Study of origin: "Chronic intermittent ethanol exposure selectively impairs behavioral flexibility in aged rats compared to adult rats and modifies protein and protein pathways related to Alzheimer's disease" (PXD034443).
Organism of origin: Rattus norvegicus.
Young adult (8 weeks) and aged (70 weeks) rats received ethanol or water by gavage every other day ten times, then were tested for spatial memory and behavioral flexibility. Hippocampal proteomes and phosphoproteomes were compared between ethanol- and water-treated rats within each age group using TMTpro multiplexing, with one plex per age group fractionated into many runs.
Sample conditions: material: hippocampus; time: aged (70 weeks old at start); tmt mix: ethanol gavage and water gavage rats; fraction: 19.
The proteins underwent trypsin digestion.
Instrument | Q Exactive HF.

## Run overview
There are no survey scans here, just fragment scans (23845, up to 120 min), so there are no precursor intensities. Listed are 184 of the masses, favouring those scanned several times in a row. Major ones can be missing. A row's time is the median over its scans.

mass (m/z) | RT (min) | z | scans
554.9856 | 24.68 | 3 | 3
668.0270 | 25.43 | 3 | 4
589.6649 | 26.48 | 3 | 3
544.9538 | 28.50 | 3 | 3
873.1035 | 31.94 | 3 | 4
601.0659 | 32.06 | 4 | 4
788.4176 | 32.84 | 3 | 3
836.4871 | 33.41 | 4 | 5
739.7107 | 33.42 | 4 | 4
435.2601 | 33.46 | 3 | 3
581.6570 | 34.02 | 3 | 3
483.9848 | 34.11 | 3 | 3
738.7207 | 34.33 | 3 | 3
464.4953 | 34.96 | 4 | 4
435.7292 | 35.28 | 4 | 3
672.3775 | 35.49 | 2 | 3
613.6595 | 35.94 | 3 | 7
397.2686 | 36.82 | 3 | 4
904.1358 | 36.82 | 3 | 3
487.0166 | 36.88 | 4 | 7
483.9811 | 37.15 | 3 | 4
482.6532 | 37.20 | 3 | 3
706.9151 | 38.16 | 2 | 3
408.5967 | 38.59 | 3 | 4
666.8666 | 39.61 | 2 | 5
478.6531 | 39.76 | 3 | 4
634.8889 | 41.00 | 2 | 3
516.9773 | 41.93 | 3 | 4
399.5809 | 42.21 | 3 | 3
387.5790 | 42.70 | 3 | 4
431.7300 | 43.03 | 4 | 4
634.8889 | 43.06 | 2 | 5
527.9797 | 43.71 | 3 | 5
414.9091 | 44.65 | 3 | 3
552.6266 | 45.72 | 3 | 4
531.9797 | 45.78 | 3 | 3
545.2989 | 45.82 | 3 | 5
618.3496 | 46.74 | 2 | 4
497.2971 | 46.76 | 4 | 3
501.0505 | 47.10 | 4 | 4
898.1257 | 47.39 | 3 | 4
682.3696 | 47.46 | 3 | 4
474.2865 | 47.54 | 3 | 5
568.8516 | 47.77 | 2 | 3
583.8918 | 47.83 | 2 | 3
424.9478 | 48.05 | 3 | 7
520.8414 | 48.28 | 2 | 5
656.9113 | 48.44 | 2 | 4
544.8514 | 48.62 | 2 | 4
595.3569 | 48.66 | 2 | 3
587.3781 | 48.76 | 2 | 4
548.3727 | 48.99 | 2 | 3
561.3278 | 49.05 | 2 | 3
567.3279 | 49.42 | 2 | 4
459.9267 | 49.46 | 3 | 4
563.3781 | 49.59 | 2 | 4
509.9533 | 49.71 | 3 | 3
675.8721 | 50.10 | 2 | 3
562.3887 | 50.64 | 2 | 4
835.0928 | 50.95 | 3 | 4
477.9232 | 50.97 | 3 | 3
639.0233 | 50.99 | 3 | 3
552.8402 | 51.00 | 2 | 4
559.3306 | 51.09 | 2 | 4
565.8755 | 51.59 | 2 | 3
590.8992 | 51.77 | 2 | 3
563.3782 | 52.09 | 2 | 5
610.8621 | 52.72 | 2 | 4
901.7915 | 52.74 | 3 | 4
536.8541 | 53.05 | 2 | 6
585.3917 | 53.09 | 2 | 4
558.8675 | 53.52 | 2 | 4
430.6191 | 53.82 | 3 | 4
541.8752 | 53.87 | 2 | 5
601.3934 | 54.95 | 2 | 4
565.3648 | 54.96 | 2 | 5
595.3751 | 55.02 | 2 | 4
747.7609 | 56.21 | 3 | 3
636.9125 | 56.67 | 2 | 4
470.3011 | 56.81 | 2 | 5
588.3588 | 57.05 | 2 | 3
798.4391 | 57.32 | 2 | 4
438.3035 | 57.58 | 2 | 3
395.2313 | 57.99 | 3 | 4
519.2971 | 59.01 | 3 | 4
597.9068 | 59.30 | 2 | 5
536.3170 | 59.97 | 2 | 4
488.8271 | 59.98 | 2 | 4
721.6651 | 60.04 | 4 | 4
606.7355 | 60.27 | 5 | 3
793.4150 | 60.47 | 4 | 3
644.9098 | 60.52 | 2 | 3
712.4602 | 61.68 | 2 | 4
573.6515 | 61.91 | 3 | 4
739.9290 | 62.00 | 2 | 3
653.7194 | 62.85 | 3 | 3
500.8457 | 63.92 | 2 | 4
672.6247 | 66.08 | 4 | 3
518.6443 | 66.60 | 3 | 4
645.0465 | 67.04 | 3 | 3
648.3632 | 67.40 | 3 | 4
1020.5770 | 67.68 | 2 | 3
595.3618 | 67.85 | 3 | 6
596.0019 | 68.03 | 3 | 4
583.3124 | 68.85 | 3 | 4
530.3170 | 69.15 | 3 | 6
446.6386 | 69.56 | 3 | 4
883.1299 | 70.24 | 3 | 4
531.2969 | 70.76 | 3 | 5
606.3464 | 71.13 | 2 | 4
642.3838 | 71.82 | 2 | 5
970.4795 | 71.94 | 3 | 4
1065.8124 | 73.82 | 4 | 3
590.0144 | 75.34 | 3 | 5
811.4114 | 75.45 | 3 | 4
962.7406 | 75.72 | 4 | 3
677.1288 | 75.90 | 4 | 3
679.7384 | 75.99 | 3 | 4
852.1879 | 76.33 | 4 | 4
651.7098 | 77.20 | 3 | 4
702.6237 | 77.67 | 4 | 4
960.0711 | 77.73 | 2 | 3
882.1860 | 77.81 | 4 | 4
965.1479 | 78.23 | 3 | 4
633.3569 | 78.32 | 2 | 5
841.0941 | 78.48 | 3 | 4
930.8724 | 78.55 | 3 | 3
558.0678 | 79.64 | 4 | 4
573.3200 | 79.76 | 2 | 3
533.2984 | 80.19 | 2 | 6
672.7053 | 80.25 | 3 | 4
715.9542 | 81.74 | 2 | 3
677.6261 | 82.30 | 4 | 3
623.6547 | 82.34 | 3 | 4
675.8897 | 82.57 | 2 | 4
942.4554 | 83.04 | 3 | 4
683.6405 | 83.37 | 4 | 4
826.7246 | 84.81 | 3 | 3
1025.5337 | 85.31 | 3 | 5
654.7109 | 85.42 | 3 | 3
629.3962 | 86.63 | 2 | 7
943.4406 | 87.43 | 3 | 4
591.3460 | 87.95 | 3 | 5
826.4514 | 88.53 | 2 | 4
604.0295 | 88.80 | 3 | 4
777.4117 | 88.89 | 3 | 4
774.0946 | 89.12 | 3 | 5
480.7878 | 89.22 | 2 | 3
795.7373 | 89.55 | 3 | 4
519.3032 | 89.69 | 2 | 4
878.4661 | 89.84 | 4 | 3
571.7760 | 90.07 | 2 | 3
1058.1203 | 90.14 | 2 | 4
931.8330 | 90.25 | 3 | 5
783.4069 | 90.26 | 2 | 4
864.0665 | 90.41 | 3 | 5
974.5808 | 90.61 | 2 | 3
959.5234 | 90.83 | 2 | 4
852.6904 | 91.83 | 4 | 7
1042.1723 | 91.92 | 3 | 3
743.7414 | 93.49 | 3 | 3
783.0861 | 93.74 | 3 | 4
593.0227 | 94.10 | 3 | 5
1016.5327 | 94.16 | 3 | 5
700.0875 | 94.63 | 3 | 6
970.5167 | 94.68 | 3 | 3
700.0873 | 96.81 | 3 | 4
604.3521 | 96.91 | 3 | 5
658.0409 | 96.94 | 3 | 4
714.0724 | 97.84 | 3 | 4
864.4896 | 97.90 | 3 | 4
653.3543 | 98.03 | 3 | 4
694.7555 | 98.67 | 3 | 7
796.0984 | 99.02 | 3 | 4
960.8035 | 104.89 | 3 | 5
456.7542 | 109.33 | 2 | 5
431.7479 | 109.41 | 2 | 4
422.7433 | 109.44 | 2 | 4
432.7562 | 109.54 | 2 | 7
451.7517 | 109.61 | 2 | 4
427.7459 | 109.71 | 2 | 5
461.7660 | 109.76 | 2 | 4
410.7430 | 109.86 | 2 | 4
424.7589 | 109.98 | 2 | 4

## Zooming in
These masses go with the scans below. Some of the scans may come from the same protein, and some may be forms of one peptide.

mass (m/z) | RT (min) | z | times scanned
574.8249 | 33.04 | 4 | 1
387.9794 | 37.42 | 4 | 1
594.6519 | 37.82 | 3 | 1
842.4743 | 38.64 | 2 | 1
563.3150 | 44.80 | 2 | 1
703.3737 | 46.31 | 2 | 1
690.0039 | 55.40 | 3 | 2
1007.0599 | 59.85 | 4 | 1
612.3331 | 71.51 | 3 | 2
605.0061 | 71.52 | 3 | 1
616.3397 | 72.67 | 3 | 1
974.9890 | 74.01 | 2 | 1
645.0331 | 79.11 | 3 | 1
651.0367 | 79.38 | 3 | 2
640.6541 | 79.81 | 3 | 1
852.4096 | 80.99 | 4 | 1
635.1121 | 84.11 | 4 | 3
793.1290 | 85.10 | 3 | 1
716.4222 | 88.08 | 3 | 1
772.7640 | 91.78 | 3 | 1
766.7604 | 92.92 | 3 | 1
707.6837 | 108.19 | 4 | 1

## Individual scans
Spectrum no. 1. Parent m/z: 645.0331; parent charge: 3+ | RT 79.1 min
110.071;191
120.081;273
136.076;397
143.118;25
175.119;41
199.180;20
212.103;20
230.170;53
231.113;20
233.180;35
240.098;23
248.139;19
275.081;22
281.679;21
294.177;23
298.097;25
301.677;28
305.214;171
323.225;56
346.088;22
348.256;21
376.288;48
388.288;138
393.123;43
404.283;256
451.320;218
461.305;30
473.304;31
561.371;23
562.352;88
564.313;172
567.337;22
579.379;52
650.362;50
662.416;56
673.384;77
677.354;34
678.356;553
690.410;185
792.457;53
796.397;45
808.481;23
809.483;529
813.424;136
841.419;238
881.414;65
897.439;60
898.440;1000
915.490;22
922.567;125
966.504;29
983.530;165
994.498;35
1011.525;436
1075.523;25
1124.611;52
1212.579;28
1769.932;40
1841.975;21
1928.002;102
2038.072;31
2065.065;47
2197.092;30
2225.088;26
Potential peptides:
* [+304.2071]-VC[+57.0215]NYGLIFT[-18.0106]QK[+304.2071] | highly likely
Labelled peaks:
120.081 → F immonium
136.076 → Y immonium
212.103 → internal T[-18.0106]Q
231.113 → internal FT[-18.0106]
275.081 → internal C[+57.0215]N
281.679 → y2-NH3++
305.214 → cleaved tag
376.288 → a1
404.283 → b1
451.320 → y1
561.371 → y2-H2O
562.352 → y2-NH3
564.313 → b2
579.379 → y2
650.362 → a3
662.416 → y3
678.356 → b3
792.457 → y4-NH3
809.483 → y4
813.424 → a4
841.419 → b4
881.414 → b5-NH3
898.440 → b5
922.567 → y5
983.530 → a6
994.498 → b6-NH3
1011.525 → b6
1124.611 → b7

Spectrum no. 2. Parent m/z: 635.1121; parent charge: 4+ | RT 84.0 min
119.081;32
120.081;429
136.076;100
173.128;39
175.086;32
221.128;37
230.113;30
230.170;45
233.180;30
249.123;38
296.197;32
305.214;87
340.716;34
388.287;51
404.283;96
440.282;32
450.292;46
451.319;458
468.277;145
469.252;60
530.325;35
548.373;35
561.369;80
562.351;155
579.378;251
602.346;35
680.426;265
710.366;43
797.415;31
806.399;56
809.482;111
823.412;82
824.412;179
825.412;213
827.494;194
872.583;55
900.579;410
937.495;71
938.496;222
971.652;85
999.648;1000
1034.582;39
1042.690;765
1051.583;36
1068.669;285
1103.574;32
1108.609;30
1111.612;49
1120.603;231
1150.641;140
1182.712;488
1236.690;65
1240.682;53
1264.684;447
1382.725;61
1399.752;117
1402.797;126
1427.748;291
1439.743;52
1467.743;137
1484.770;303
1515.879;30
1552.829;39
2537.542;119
Potential peptides:
* [+304.2071]-YK[+304.2071]VC[+47.9847]NYGLIFTQK[+304.2071] | highly likely
Labelled peaks:
120.081 → F immonium
136.076 → Y immonium
221.128 → internal FT-CO
230.113 → internal TQ
249.123 → internal FT
305.214 → cleaved tag
340.716 → y3++
440.282 → a1
451.319 → y1
468.277 → b1
561.369 → y2-H2O
562.351 → y2-NH3
579.378 → y2
680.426 → y3
797.415 → internal K[+304.2071]VC[+47.9847]N
809.482 → y4-H2O
827.494 → y4
872.583 → a2
900.579 → b2
971.652 → a3
999.648 → b3
1150.641 → b4
1236.690 → a5
1264.684 → b5
1399.752 → a6
1427.748 → b6
1467.743 → b7-NH3
1484.770 → b7

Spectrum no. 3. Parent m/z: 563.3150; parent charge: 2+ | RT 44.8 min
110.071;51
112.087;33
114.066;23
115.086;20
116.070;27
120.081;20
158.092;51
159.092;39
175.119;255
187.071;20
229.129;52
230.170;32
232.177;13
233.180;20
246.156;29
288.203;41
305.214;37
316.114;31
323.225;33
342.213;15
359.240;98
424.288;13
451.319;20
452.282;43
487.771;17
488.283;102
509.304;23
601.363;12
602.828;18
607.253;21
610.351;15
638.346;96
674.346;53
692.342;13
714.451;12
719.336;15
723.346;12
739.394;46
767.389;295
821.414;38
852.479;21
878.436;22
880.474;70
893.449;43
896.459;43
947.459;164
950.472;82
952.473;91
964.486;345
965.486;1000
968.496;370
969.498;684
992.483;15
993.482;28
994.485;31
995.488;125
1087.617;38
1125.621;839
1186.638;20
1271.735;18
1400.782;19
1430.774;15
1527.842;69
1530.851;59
Potential peptides:
* [+304.2071]-FGEEIAR | almost certain
Labelled peaks:
112.087 → R-NH3 immonium
120.081 → F immonium
158.092 → y1-NH3
175.119 → y1
229.129 → y2-NH3
246.156 → y2
305.214 → cleaved tag
316.114 → internal GEE
342.213 → y3-NH3
359.240 → y3
424.288 → a1
452.282 → b1
488.283 → y4
509.304 → b2
610.351 → a3
638.346 → b3
674.346 → y6
739.394 → a4
767.389 → b4
852.479 → a5
880.474 → b5
1125.621 → parent

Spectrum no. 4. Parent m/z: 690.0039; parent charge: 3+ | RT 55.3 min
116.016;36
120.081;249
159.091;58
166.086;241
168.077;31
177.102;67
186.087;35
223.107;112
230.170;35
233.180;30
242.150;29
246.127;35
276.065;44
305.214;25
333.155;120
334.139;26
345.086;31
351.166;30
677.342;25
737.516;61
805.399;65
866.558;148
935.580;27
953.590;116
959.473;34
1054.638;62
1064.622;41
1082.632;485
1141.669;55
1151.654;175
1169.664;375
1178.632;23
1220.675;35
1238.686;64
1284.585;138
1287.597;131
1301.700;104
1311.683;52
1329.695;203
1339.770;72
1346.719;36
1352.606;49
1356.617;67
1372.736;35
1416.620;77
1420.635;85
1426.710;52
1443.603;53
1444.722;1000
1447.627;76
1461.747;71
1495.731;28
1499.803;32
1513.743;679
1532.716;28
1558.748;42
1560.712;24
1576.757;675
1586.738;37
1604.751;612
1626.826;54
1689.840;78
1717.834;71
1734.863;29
Potential peptides:
* [+304.2071]-K[+304.2071]ESESC[+57.0215]DC[+57.0215]LQGF | almost certain
Labelled peaks:
120.081 → F immonium
166.086 → y1
186.087 → internal QG
223.107 → y2
242.150 → internal LQ
276.065 → internal C[+57.0215]D
305.214 → cleaved tag
333.155 → y3-H2O
334.139 → y3-NH3
351.166 → y3
737.516 → b1
866.558 → b2
935.580 → b3-H2O
953.590 → b3
1054.638 → a4
1064.622 → b4-H2O
1082.632 → b4
1141.669 → a5
1151.654 → b5-H2O
1169.664 → b5
1301.700 → a6
1311.683 → b6-H2O
1329.695 → b6
1426.710 → b7-H2O
1444.722 → b7
1576.757 → a8
1586.738 → b8-H2O
1604.751 → b8
1689.840 → a9
1717.834 → b9

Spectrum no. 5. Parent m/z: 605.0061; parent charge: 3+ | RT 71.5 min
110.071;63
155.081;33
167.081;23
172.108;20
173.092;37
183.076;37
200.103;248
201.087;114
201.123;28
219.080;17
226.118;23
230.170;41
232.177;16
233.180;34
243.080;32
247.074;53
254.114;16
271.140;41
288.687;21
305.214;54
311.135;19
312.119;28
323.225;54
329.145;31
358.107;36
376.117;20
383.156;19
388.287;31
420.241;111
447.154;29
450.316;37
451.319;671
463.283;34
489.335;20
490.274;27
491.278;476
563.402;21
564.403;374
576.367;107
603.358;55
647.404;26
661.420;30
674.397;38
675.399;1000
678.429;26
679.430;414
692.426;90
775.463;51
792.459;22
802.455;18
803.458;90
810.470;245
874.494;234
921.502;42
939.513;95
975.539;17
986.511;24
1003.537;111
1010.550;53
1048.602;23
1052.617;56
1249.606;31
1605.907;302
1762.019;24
Potential peptides:
* [+304.2071]-DAIAQAEMDLK[+304.2071] | almost certain
Labelled peaks:
172.108 → internal AQ-CO
173.092 → internal AE-CO
183.076 → internal AE-H2O
200.103 → internal AQ
201.087 → internal AE
219.080 → internal MD-CO
247.074 → internal MD
271.140 → internal AQA
305.214 → cleaved tag
311.135 → internal QAE-H2O
329.145 → internal QAE
358.107 → internal EMD-H2O
376.117 → internal EMD
420.241 → b1
447.154 → internal AEMD
451.319 → y1
463.283 → a2
491.278 → b2
564.403 → y2
576.367 → a3
647.404 → a4
661.420 → y3-H2O
675.399 → b4
679.430 → y3
775.463 → a5
792.459 → y4-H2O
803.458 → b5
810.470 → y4
874.494 → b6
921.502 → y5-H2O
939.513 → y5
975.539 → a7
986.511 → b7-NH3
1003.537 → b7
1010.550 → y6
1249.606 → b9

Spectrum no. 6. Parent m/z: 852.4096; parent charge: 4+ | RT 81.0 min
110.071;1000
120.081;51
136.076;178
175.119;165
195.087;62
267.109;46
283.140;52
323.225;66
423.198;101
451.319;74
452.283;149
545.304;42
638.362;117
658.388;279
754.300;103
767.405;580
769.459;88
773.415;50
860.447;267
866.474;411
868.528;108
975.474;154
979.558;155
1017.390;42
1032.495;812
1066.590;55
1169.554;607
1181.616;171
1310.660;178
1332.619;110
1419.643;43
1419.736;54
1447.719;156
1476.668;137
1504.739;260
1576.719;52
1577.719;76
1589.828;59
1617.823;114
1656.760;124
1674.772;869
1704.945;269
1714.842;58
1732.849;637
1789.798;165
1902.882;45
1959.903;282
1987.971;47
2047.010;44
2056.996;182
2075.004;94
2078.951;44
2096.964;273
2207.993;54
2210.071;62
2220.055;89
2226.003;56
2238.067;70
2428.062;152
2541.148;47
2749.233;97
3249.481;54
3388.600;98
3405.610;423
Potential peptides:
* [+304.2071]-FWEVISDEHGIDPTGSYHGDSDLQLER | almost certain
Labelled peaks:
110.071 → H immonium
120.081 → F immonium
136.076 → Y immonium
175.119 → y1
195.087 → internal HG
267.109 → internal EH
423.198 → internal HGID
452.283 → b1
545.304 → y4
638.362 → b2
658.388 → y5
767.405 → b3
773.415 → y6
860.447 → y7
866.474 → b4
975.474 → y8
979.558 → b5
1032.495 → y9
1066.590 → b6
1169.554 → y10
1181.616 → b7
1310.660 → b8
1332.619 → y11
1419.643 → y12
1447.719 → b9
1476.668 → y13
1504.739 → b10
1577.719 → y14
1589.828 → a11
1617.823 → b11
1656.760 → y15-H2O
1674.772 → y15
1714.842 → b12-H2O
1732.849 → b12
1789.798 → y16
1902.882 → y17
1959.903 → y18
1987.971 → b15
2047.010 → a16
2056.996 → b16-H2O
2075.004 → b16
2078.951 → y19-H2O
2096.964 → y19
2207.993 → y20-H2O
2210.071 → a17
2220.055 → b17-H2O
2226.003 → y20
2238.067 → b17
2428.062 → y22
2541.148 → y23
2749.233 → b22

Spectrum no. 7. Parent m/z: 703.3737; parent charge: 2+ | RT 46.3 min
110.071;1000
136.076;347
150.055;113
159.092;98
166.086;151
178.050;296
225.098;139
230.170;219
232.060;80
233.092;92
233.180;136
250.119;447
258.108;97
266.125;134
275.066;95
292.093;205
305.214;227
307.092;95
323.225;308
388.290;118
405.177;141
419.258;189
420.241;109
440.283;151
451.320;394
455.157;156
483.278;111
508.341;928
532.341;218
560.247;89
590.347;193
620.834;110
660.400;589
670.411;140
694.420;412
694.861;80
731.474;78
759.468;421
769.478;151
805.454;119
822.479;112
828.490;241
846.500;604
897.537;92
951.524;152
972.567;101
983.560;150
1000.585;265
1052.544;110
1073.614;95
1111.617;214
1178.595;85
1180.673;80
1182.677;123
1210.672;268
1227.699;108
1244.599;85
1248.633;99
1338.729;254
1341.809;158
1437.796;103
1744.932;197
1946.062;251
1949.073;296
Potential peptides:
* [+304.2071]-NIQVSHQEF | almost certain
Labelled peaks:
110.071 → H immonium
166.086 → y1
305.214 → cleaved tag
405.177 → y3-H2O
419.258 → b1
483.278 → b6-H2O++
532.341 → b2
560.247 → y4
620.834 → b8++
660.400 → b3
694.861 → parent-NH3++
731.474 → a4
759.468 → b4
828.490 → b5-H2O
846.500 → b5
983.560 → b6
1111.617 → b7

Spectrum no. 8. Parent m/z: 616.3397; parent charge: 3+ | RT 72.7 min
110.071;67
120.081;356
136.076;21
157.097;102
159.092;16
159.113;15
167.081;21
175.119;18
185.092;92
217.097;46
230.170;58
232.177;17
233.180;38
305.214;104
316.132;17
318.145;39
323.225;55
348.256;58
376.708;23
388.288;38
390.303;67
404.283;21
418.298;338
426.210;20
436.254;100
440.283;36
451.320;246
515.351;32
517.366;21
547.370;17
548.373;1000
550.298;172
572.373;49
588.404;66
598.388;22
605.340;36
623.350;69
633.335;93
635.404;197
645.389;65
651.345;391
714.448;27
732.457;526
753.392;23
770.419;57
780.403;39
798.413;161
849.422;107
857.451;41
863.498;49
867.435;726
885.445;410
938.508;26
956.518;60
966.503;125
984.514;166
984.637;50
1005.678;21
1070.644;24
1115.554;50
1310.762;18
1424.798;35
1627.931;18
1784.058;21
Potential peptides:
* [+304.2071]-MNTFSVMPSPK[+304.2071] | almost certain
Labelled peaks:
120.081 → F immonium
157.097 → internal PS-CO
167.081 → internal PS-H2O
185.092 → internal PS
305.214 → cleaved tag
316.132 → internal MPS
436.254 → b1
451.320 → y1
548.373 → y2
550.298 → b2
623.350 → a3
633.335 → b3-H2O
635.404 → y3
651.345 → b3
714.448 → y4-H2O
732.457 → y4
770.419 → a4
780.403 → b4-H2O
798.413 → b4
857.451 → a5
863.498 → y5
867.435 → b5-H2O
885.445 → b5
956.518 → a6
966.503 → b6-H2O
984.514 → b6
1115.554 → b7

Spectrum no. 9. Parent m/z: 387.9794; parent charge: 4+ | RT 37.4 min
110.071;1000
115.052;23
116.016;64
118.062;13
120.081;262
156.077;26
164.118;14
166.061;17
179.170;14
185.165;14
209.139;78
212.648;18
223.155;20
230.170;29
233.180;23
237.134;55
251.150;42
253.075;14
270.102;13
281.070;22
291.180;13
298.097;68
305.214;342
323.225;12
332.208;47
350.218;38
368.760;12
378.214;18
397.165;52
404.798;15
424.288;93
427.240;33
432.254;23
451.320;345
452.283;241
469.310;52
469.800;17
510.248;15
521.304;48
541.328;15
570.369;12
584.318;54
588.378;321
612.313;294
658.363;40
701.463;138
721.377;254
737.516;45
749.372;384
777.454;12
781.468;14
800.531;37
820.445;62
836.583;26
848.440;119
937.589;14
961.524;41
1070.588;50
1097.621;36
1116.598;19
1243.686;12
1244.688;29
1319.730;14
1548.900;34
Potential peptides:
* [+304.2071]-FC[+57.0215]HVLHK[+304.2071] | almost certain
Labelled peaks:
110.071 → H immonium
120.081 → F immonium
209.139 → internal HV-CO
223.155 → internal LH-CO
237.134 → internal HV
251.150 → internal LH
270.102 → internal C[+57.0215]H-CO
298.097 → internal C[+57.0215]H
305.214 → cleaved tag
350.218 → internal HVL
397.165 → internal C[+57.0215]HV
424.288 → a1
451.320 → y1
452.283 → b1
510.248 → internal C[+57.0215]HVL
570.369 → y2-H2O
584.318 → a2
588.378 → y2
612.313 → b2
701.463 → y3
721.377 → a3
749.372 → b3
800.531 → y4
820.445 → a4
848.440 → b4
937.589 → y5
961.524 → b5
1097.621 → y6
1548.900 → parent

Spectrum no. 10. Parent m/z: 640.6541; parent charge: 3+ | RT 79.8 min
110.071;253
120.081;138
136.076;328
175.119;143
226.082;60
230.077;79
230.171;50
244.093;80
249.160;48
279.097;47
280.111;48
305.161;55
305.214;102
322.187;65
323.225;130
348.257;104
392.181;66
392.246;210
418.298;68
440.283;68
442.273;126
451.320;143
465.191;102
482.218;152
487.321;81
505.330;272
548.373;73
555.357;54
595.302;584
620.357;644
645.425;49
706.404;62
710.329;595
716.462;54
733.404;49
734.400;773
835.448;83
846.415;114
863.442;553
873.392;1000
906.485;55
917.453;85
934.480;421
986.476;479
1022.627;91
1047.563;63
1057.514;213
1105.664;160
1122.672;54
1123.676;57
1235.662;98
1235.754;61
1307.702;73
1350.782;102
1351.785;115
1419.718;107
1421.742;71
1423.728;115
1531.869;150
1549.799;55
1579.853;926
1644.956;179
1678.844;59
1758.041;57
Potential peptides:
* [+304.2071]-SIDNEALYDIC[+57.0215]FR | almost certain
Labelled peaks:
120.081 → F immonium
136.076 → Y immonium
175.119 → y1
226.082 → internal NE-H2O
230.077 → internal DN
244.093 → internal NE
279.097 → internal YD
305.161 → y2-NH3
305.214 → cleaved tag
322.187 → y2
392.181 → internal LYD
392.246 → b1
465.191 → y3-NH3
482.218 → y3
487.321 → b2-H2O
505.330 → b2
595.302 → y4
620.357 → b3
706.404 → a4
710.329 → y5
734.400 → b4
835.448 → a5
846.415 → b5-NH3
863.442 → b5
873.392 → y6
906.485 → a6
917.453 → b6-NH3
934.480 → b6
986.476 → y7
1047.563 → b7
1057.514 → y8

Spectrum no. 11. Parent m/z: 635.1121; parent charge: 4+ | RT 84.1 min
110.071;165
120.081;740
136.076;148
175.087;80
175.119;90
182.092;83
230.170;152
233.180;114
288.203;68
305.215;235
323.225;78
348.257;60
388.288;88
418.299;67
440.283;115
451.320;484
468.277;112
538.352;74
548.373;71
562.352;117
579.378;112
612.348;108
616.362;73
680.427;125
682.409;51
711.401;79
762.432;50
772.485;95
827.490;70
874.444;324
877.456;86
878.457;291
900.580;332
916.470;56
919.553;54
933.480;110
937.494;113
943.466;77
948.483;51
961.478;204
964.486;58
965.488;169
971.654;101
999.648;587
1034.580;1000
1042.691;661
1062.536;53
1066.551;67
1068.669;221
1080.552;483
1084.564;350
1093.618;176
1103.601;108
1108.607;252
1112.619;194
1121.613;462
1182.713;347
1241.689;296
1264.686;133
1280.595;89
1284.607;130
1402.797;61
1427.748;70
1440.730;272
Same precursor as scan 2 and at about the same time. Recurring here: that scan's b2, b3, b5, b6, y1, y2, y3 and y4.
Potential peptides:
* [+304.2071]-YK[+304.2071]VC[+47.9847]NYGLIFTQK[+304.2071] | highly likely
Labelled peaks:
120.081 → F immonium
136.076 → Y immonium
305.215 → cleaved tag
440.283 → a1
451.320 → y1
468.277 → b1
562.352 → y2-NH3
579.378 → y2
680.427 → y3
827.490 → y4
900.580 → b2
971.654 → a3
999.648 → b3
1264.686 → b5
1427.748 → b6

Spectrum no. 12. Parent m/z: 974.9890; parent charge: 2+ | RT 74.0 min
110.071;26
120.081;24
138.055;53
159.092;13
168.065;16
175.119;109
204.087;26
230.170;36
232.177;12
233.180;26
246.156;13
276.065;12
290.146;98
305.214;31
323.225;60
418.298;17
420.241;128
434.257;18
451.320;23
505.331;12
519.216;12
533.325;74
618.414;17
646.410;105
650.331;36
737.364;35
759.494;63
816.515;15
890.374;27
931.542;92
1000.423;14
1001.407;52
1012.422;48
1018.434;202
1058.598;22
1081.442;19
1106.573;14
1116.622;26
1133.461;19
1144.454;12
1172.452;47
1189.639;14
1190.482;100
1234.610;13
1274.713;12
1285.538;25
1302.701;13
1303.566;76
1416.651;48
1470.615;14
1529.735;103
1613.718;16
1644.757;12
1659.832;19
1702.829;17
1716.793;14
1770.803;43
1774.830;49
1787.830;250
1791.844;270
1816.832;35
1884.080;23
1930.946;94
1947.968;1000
Potential peptides:
* [+304.2071]-DLLLGDQGWQNDDR | almost certain
Labelled peaks:
159.092 → W immonium
175.119 → y1
290.146 → y2
305.214 → cleaved tag
420.241 → b1
505.331 → a2
519.216 → y4
533.325 → b2
618.414 → a3
646.410 → b3
759.494 → b4
816.515 → b5
890.374 → y7
931.542 → b6
1000.423 → y8-H2O
1001.407 → y8-NH3
1018.434 → y8
1116.622 → b8
1133.461 → y9
1190.482 → y10
1274.713 → a9
1302.701 → b9
1303.566 → y11
1416.651 → y12
1529.735 → y13
1659.832 → b12

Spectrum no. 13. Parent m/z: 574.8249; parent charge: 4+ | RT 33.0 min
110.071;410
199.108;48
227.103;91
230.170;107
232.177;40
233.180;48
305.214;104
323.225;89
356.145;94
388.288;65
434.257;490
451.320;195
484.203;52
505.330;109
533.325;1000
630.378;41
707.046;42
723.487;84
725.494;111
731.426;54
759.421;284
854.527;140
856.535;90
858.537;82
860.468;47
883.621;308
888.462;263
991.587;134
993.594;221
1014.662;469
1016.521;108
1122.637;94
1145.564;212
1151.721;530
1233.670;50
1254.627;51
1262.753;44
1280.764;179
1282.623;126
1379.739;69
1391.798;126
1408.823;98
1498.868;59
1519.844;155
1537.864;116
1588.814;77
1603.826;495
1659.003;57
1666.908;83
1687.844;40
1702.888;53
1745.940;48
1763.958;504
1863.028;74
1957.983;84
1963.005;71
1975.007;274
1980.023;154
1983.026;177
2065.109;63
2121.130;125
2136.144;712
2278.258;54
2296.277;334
Potential peptides:
* [+304.2071]-EVPEEQEHMK[+304.2071]K[+304.2071] | almost certain
Labelled peaks:
110.071 → H immonium
199.108 → internal PE-CO
227.103 → internal PE
305.214 → cleaved tag
356.145 → internal PEE
434.257 → b1
451.320 → y1
484.203 → internal PEEQ
505.330 → a2
533.325 → b2
630.378 → b3
731.426 → a4
759.421 → b4
860.468 → a5
883.621 → y2
888.462 → b5
1014.662 → y3
1016.521 → b6
1145.564 → b7
1151.721 → y4
1254.627 → a8
1262.753 → y5-H2O
1280.764 → y5
1282.623 → b8
1391.798 → y6-NH3
1408.823 → y6
1519.844 → y7-H2O
1537.864 → y7
1666.908 → y8
1745.940 → y9-H2O
1763.958 → y9
1863.028 → y10
2296.277 → parent

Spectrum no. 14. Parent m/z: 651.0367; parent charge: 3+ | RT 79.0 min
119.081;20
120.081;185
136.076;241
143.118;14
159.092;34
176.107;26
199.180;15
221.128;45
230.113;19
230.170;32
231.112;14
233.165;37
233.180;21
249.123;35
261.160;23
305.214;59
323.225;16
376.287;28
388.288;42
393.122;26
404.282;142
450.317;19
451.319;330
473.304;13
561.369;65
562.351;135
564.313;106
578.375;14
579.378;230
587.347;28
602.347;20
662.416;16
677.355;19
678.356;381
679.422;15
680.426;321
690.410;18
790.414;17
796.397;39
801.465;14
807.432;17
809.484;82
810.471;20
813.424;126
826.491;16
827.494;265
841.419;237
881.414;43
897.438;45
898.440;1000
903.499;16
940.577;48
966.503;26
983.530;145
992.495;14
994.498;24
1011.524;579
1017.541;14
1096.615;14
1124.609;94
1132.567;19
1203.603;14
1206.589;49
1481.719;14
Relative to scan 1, the neutral mass is about 18.01 Da heavier. The peaks in common include scan 1's b2, b3, b4, b5, b6, b7, y1 and y2. Shifted by that mass: scan 1's y3 to 680.426, y4 to 827.494, y5 to 940.577.
Potential peptides:
* [+304.2071]-VC[+57.0215]NYGLIFTQK[+304.2071] | almost certain
Labelled peaks:
120.081 → F immonium
136.076 → Y immonium
221.128 → internal FT-CO
230.113 → internal TQ
231.112 → internal FT-H2O
233.165 → internal IF-CO
249.123 → internal FT
261.160 → internal IF
305.214 → cleaved tag
376.287 → a1
404.282 → b1
451.319 → y1
561.369 → y2-H2O
562.351 → y2-NH3
564.313 → b2
579.378 → y2
662.416 → y3-H2O
678.356 → b3
680.426 → y3
809.484 → y4-H2O
810.471 → y4-NH3
813.424 → a4
827.494 → y4
841.419 → b4
881.414 → b5-NH3
898.440 → b5
940.577 → y5
983.530 → a6
994.498 → b6-NH3
1011.524 → b6
1096.615 → a7
1124.609 → b7

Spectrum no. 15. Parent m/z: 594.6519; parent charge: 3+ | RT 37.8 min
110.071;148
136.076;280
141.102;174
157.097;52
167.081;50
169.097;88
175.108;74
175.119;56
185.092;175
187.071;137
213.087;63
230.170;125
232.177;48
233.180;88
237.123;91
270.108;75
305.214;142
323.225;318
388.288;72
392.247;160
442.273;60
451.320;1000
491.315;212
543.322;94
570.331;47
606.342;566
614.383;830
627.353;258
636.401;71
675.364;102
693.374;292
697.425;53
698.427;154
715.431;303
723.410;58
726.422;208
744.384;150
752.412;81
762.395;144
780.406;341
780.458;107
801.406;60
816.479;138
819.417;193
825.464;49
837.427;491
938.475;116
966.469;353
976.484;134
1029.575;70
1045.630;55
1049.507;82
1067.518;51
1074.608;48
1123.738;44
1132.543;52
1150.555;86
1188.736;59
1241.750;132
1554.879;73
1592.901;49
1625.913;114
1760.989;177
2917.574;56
Potential peptides:
* [+304.2071]-SVDSSGETTYK[+304.2071] | almost certain
Labelled peaks:
136.076 → Y immonium
187.071 → internal GE
305.214 → cleaved tag
392.247 → b1
451.320 → y1
491.315 → b2
606.342 → b3
614.383 → y2
675.364 → b4-H2O
693.374 → b4
697.425 → y3-H2O
715.431 → y3
752.412 → a5
762.395 → b5-H2O
780.406 → b5
816.479 → y4
819.417 → b6-H2O
837.427 → b6
938.475 → a7
966.469 → b7
1049.507 → b8-H2O
1067.518 → b8
1150.555 → b9-H2O

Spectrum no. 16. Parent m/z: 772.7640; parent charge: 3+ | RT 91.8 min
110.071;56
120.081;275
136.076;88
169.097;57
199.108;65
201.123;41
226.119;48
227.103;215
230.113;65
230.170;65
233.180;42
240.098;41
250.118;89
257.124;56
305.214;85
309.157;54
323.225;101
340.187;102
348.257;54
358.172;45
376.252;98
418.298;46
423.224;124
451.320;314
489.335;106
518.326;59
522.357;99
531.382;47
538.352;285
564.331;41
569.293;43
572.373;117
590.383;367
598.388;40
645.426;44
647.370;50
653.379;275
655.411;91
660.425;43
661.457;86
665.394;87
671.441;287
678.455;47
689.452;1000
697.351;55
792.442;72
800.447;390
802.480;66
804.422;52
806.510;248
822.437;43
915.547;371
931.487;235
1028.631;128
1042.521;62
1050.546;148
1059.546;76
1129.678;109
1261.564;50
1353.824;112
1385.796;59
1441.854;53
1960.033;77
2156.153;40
Potential peptides:
* [+304.2071]-ALTVPELTQQMFDSK[+304.2071] | almost certain
Labelled peaks:
120.081 → F immonium
199.108 → internal PE-CO
201.123 → internal TV
227.103 → internal PE
230.113 → internal TQ
257.124 → internal QQ
305.214 → cleaved tag
340.187 → internal PEL
348.257 → a1
358.172 → internal TQQ
376.252 → b1
451.320 → y1
489.335 → b2
538.352 → y2
569.293 → internal PELTQ
572.373 → b3-H2O
590.383 → b3
653.379 → y3
661.457 → a4
671.441 → b4-H2O
689.452 → b4
697.351 → internal PELTQQ
800.447 → y4
915.547 → b6
931.487 → y5
1028.631 → b7
1042.521 → y6-NH3
1059.546 → y6
1129.678 → b8
1385.796 → b10

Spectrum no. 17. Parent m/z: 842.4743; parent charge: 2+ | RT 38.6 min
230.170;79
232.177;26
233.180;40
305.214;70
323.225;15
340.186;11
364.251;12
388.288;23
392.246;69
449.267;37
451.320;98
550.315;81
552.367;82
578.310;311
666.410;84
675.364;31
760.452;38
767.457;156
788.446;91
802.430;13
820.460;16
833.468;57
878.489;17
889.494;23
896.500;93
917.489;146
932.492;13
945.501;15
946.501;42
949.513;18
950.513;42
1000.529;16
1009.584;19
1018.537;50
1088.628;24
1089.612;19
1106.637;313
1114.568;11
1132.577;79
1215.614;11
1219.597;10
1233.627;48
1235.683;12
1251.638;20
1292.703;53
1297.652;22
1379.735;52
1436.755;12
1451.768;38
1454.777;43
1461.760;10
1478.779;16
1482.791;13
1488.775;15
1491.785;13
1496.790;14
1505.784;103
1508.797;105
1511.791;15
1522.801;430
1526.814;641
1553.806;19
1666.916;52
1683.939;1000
Potential peptides:
* [+304.2071]-SGEPLETNTK[+304.2071] | almost certain
Labelled peaks:
305.214 → cleaved tag
340.186 → internal EPL
364.251 → a1
392.246 → b1
449.267 → b2
451.320 → y1
550.315 → a3
552.367 → y2
578.310 → b3
666.410 → y3
675.364 → b4
760.452 → a5
767.457 → y4
788.446 → b5
833.468 → parent-H2O++
878.489 → y5-H2O
889.494 → a6
896.500 → y5
917.489 → b6
1000.529 → b7-H2O
1009.584 → y6
1018.537 → b7
1088.628 → y7-H2O
1089.612 → y7-NH3
1106.637 → y7
1114.568 → b8-H2O
1132.577 → b8
1215.614 → b9-H2O
1233.627 → b9
1235.683 → y8
1292.703 → y9
1683.939 → parent

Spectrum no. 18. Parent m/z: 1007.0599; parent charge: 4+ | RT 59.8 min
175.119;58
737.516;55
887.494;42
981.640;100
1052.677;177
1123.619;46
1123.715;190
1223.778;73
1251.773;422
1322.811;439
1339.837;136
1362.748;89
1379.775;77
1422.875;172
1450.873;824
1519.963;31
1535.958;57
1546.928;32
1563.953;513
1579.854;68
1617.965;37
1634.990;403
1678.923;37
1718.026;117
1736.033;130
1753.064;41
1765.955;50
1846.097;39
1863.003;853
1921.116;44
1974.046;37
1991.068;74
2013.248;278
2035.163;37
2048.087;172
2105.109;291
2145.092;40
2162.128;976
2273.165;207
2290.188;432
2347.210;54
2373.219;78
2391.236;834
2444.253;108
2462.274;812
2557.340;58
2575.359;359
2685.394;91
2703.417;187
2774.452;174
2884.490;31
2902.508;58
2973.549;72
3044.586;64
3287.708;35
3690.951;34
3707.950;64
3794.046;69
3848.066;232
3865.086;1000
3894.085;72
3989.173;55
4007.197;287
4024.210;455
Potential peptides:
* [+304.2071]-K[+304.2071]MLAAQAQLATQGGGQPSVEAPAAPRPTATQLTR | almost certain
Labelled peaks:
175.119 → y1
737.516 → b1
887.494 → y8
981.640 → b3
1052.677 → b4
1123.619 → y10-NH3
1123.715 → b5
1223.778 → a6
1251.773 → b6
1322.811 → b7
1362.748 → y13-NH3
1379.775 → y13
1422.875 → a8
1450.873 → b8
1535.958 → a9
1546.928 → b9-NH3
1563.953 → b9
1579.854 → y15
1617.965 → b10-NH3
1634.990 → b10
1678.923 → y16
1718.026 → b11-H2O
1736.033 → b11
1765.955 → y17
1846.097 → b12-H2O
1863.003 → y18
1921.116 → b13
1974.046 → y19-NH3
1991.068 → y19
2035.163 → b15
2048.087 → y20
2105.109 → y21
2145.092 → y22-NH3
2162.128 → y22
2273.165 → y23-NH3
2290.188 → y23
2373.219 → y24-H2O
2391.236 → y24
2444.253 → y25-H2O
2462.274 → y25
2557.340 → y26-H2O
2575.359 → y26
2685.394 → y27-H2O
2703.417 → y27
2774.452 → y28
2884.490 → y29-H2O
2902.508 → y29
2973.549 → y30
3044.586 → y31

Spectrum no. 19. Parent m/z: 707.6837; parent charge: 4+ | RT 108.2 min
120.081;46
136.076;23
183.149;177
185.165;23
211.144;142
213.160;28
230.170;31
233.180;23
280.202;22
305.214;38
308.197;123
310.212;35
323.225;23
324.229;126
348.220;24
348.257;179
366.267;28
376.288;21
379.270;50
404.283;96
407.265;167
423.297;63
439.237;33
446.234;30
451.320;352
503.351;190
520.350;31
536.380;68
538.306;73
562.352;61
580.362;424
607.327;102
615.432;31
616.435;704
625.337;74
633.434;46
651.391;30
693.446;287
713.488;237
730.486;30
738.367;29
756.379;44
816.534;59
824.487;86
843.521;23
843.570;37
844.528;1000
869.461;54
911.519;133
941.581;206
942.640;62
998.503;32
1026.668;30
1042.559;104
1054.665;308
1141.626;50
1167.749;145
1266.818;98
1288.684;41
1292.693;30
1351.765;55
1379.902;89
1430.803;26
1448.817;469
Potential peptides:
* [+304.2071]-VVLPMPILVLPPIVMSMLEK[+304.2071] | almost certain
Labelled peaks:
183.149 → internal LP-CO
185.165 → internal VL-CO
211.144 → internal LP
213.160 → internal VL
305.214 → cleaved tag
308.197 → internal LPP
310.212 → internal VLP
324.229 → internal PIL
376.288 → a1
404.283 → b1
407.265 → internal VLPP
423.297 → internal PILV
439.237 → internal LPMP
451.320 → y1
503.351 → b2
536.380 → internal PILVL
538.306 → internal PPIVM
562.352 → y2-H2O
580.362 → y2
616.435 → b3
625.337 → internal PPIVMS
633.434 → internal PILVLP
651.391 → internal PMPILV
693.446 → y3
713.488 → b4
816.534 → a5
824.487 → y4
844.528 → b5
911.519 → y5
941.581 → b6
1026.668 → a7
1042.559 → y6
1054.665 → b7
1141.626 → y7
1167.749 → b8
1266.818 → b9
1351.765 → y9
1379.902 → b10
1430.803 → y10-H2O
1448.817 → y10

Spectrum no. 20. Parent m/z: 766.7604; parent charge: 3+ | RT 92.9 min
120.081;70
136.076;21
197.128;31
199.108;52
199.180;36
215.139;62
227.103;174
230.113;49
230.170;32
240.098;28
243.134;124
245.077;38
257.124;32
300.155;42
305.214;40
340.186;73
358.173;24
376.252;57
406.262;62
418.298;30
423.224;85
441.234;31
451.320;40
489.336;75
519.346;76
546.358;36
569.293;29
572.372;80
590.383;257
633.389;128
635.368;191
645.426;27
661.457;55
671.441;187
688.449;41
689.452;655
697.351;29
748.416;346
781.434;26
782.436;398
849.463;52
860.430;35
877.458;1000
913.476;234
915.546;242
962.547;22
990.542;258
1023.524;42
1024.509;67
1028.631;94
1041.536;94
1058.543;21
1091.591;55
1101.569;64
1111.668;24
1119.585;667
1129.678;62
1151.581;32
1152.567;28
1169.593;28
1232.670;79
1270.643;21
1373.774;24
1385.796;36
Relative to scan 16, this peptide measures about 18.01 Da lighter. The peaks in common include that scan's b2, b3, b4, b6, b7, b8, b10 and y1. Shifted by that mass: scan 16's y3 to 635.368, y4 to 782.436, y5 to 913.476, y6 to 1041.536.
Potential peptides:
* [+304.2071]-ALTVPELTQQMFDS[-18.0106]K[+304.2071] | about even
* [+304.2071]-ALTVPELTQQMFD[-18.0106]SK[+304.2071] | about even
The site of the modification is ambiguous.
Labelled peaks (best match):
120.081 → F immonium
197.128 → internal VP
199.108 → internal PE-CO
215.139 → internal LT
227.103 → internal PE
230.113 → internal TQ
243.134 → internal EL
257.124 → internal QQ
305.214 → cleaved tag
340.186 → internal PEL
358.173 → internal TQQ
376.252 → b1
441.234 → internal PELT
451.320 → y1
489.336 → b2
569.293 → internal PELTQ
572.372 → b3-H2O
590.383 → b3
635.368 → y3
661.457 → a4
671.441 → b4-H2O
689.452 → b4
697.351 → internal PELTQQ
782.436 → y4
913.476 → y5
915.546 → b6
1023.524 → y6-H2O
1024.509 → y6-NH3
1028.631 → b7
1041.536 → y6
1111.668 → b8-H2O
1129.678 → b8
1151.581 → y7-H2O
1152.567 → y7-NH3
1169.593 → y7
1270.643 → y8
1385.796 → b10

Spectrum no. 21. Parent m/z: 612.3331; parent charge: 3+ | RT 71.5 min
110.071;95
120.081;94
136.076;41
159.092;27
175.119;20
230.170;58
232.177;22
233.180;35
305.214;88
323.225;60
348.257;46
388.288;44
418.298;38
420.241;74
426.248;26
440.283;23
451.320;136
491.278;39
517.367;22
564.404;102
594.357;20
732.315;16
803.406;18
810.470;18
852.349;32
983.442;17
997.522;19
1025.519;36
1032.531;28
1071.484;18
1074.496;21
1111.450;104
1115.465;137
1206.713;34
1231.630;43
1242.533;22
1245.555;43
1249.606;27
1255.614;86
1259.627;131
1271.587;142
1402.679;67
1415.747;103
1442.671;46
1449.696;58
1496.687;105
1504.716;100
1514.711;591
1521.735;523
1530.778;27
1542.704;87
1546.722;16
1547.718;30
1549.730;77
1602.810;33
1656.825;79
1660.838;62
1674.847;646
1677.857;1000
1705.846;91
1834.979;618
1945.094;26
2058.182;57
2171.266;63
Potential peptides:
* [+304.2071]-DAIAQAEMDLK[+304.2071] plus a sodium ion in place of a proton (+21.982 Da), site not determined | about even
Labelled peaks:
305.214 → cleaved tag
420.241 → b1
451.320 → y1
491.278 → b2
564.404 → y2
810.470 → y4
997.522 → a7
1025.519 → b7
1032.531 → y6
1231.630 → y8
1271.587 → b9
1415.747 → y10
1834.979 → parent

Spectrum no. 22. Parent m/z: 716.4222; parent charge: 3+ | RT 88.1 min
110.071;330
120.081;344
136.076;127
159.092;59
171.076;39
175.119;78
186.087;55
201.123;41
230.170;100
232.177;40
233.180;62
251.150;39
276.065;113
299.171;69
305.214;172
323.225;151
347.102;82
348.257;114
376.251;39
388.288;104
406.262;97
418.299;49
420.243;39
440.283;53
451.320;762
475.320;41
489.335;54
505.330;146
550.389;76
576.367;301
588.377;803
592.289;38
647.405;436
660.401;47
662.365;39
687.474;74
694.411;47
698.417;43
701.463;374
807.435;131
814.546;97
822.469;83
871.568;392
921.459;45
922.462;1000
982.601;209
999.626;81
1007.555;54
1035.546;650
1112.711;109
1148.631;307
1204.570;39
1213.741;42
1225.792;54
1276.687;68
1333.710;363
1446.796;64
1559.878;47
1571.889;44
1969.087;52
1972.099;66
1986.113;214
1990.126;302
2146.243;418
Potential peptides:
* [+304.2071]-TVAAC[+57.0215]DLLQGLLHK[+304.2071] | almost certain
Labelled peaks:
110.071 → H immonium
186.087 → internal QG
251.150 → internal LH
276.065 → internal C[+57.0215]D
299.171 → internal LQG
305.214 → cleaved tag
347.102 → internal AC[+57.0215]D
406.262 → b1
451.320 → y1
505.330 → b2
576.367 → b3
588.377 → y2
647.405 → b4
701.463 → y3
807.435 → b5
814.546 → y4
871.568 → y5
922.462 → b6
982.601 → y6-NH3
999.626 → y6
1007.555 → a7
1035.546 → b7
1112.711 → y7
1148.631 → b8
1225.792 → y8
1276.687 → b9
1333.710 → b10
1446.796 → b11
1559.878 → b12
1571.889 → y11

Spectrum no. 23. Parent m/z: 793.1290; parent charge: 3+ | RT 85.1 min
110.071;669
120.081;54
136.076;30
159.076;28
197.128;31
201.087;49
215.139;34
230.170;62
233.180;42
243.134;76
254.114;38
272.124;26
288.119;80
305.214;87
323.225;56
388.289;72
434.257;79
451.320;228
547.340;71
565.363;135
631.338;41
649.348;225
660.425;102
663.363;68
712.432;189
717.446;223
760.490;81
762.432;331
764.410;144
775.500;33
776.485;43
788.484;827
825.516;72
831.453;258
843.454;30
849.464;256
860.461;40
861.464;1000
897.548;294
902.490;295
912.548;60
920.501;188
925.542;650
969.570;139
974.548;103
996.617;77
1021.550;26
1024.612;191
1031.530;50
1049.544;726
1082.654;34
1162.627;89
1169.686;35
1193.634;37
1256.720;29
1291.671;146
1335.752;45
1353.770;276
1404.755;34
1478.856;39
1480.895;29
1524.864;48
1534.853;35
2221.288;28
Potential peptides:
* [+304.2071]-ELLGAHVPSSLGSLFNK[+304.2071] | almost certain
Labelled peaks:
110.071 → H immonium
120.081 → F immonium
197.128 → internal VP
254.114 → internal PSS-H2O
272.124 → internal PSS
305.214 → cleaved tag
434.257 → b1
451.320 → y1
547.340 → b2
565.363 → y2
660.425 → b3
712.432 → y3
717.446 → b4
760.490 → a5
788.484 → b5
825.516 → y4
897.548 → a6
912.548 → y5
925.542 → b6
969.570 → y6
996.617 → a7
1024.612 → b7
1082.654 → y7
1169.686 → y8
1256.720 → y9
1335.752 → y10-H2O
1353.770 → y10
1534.853 → b13-H2O

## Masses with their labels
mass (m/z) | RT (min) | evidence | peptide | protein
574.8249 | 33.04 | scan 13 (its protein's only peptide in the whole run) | [+304.2071]-EVPEEQEHMK[+304.2071]K[+304.2071] | Agpat5 (rests on one peptide)
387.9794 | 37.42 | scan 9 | [+304.2071]-FC[+57.0215]HVLHK[+304.2071] | Hip1r
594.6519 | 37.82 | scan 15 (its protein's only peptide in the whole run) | [+304.2071]-SVDSSGETTYK[+304.2071] | Pip5k1a (rests on one peptide)
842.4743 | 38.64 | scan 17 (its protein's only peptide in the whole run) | [+304.2071]-SGEPLETNTK[+304.2071] | Igh-6 (rests on one peptide)
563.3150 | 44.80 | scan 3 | [+304.2071]-FGEEIAR | Pdcd6ip
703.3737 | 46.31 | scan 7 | [+304.2071]-NIQVSHQEF | Pdcd6ip
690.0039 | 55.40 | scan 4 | [+304.2071]-K[+304.2071]ESESC[+57.0215]DC[+57.0215]LQGF | Tubb2a (or a close relative)
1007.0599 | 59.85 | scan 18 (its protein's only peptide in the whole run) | [+304.2071]-K[+304.2071]MLAAQAQLATQGGGQPSVEAPAAPRPTATQLTR | Slc25a22 (rests on one peptide)
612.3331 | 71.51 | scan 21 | [+304.2071]-DAIAQAEMDLK[+304.2071] with a sodium ion in place of a proton (+21.982 Da); the site is not settled (only a guess) | Mcu, if the peptide is right
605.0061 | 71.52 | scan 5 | [+304.2071]-DAIAQAEMDLK[+304.2071] | Mcu
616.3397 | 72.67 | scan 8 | [+304.2071]-MNTFSVMPSPK[+304.2071] | Tubb2a (or a close relative)
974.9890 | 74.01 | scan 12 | [+304.2071]-DLLLGDQGWQNDDR | Kcnt2
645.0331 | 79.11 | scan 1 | [+304.2071]-VC[+57.0215]NYGLIFT[-18.0106]QK[+304.2071] | Vdac3
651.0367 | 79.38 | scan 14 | [+304.2071]-VC[+57.0215]NYGLIFTQK[+304.2071] | Vdac3
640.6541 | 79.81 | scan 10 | [+304.2071]-SIDNEALYDIC[+57.0215]FR | Tubb2a
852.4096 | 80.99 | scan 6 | [+304.2071]-FWEVISDEHGIDPTGSYHGDSDLQLER | Tubb2a (or a close relative)
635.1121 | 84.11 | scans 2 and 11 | [+304.2071]-YK[+304.2071]VC[+47.9847]NYGLIFTQK[+304.2071] | Vdac3
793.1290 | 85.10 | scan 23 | [+304.2071]-ELLGAHVPSSLGSLFNK[+304.2071] | Armcx3
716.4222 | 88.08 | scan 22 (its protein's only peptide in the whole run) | [+304.2071]-TVAAC[+57.0215]DLLQGLLHK[+304.2071] | Sgk2 (rests on one peptide)
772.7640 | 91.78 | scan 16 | [+304.2071]-ALTVPELTQQMFDSK[+304.2071] | Tubb2a (or a close relative)
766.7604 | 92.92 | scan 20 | [+304.2071]-ALTVPELTQQMFDS[-18.0106]K[+304.2071] (site uncertain) | Tubb2a (or a close relative)
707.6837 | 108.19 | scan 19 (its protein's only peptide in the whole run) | [+304.2071]-VVLPMPILVLPPIVMSMLEK[+304.2071] | Sfxn5 (rests on one peptide)

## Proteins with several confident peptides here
- Scans 1, 2, 11 and 14: 2 peptides of Non-selective voltage-gated ion channel VDAC3 (Vdac3, Q9R1Z0). These scans cover residues 62-74 of its 283 residues.
- Scans 3 and 7: 2 peptides of Programmed cell death 6-interacting protein (Pdcd6ip, Q9QZA2). These scans cover residues 275-281 and 633-641 of its 873 residues.
- Scans 4, 6, 8, 10, 16 and 20: 5 peptides of Tubulin beta-2A chain (Tubb2a, P85108). These scans cover residues 20-46, 122-133, 164-174, 201-213 and 283-297 of its 445 residues. 4 of the peptides could also come from a close relative.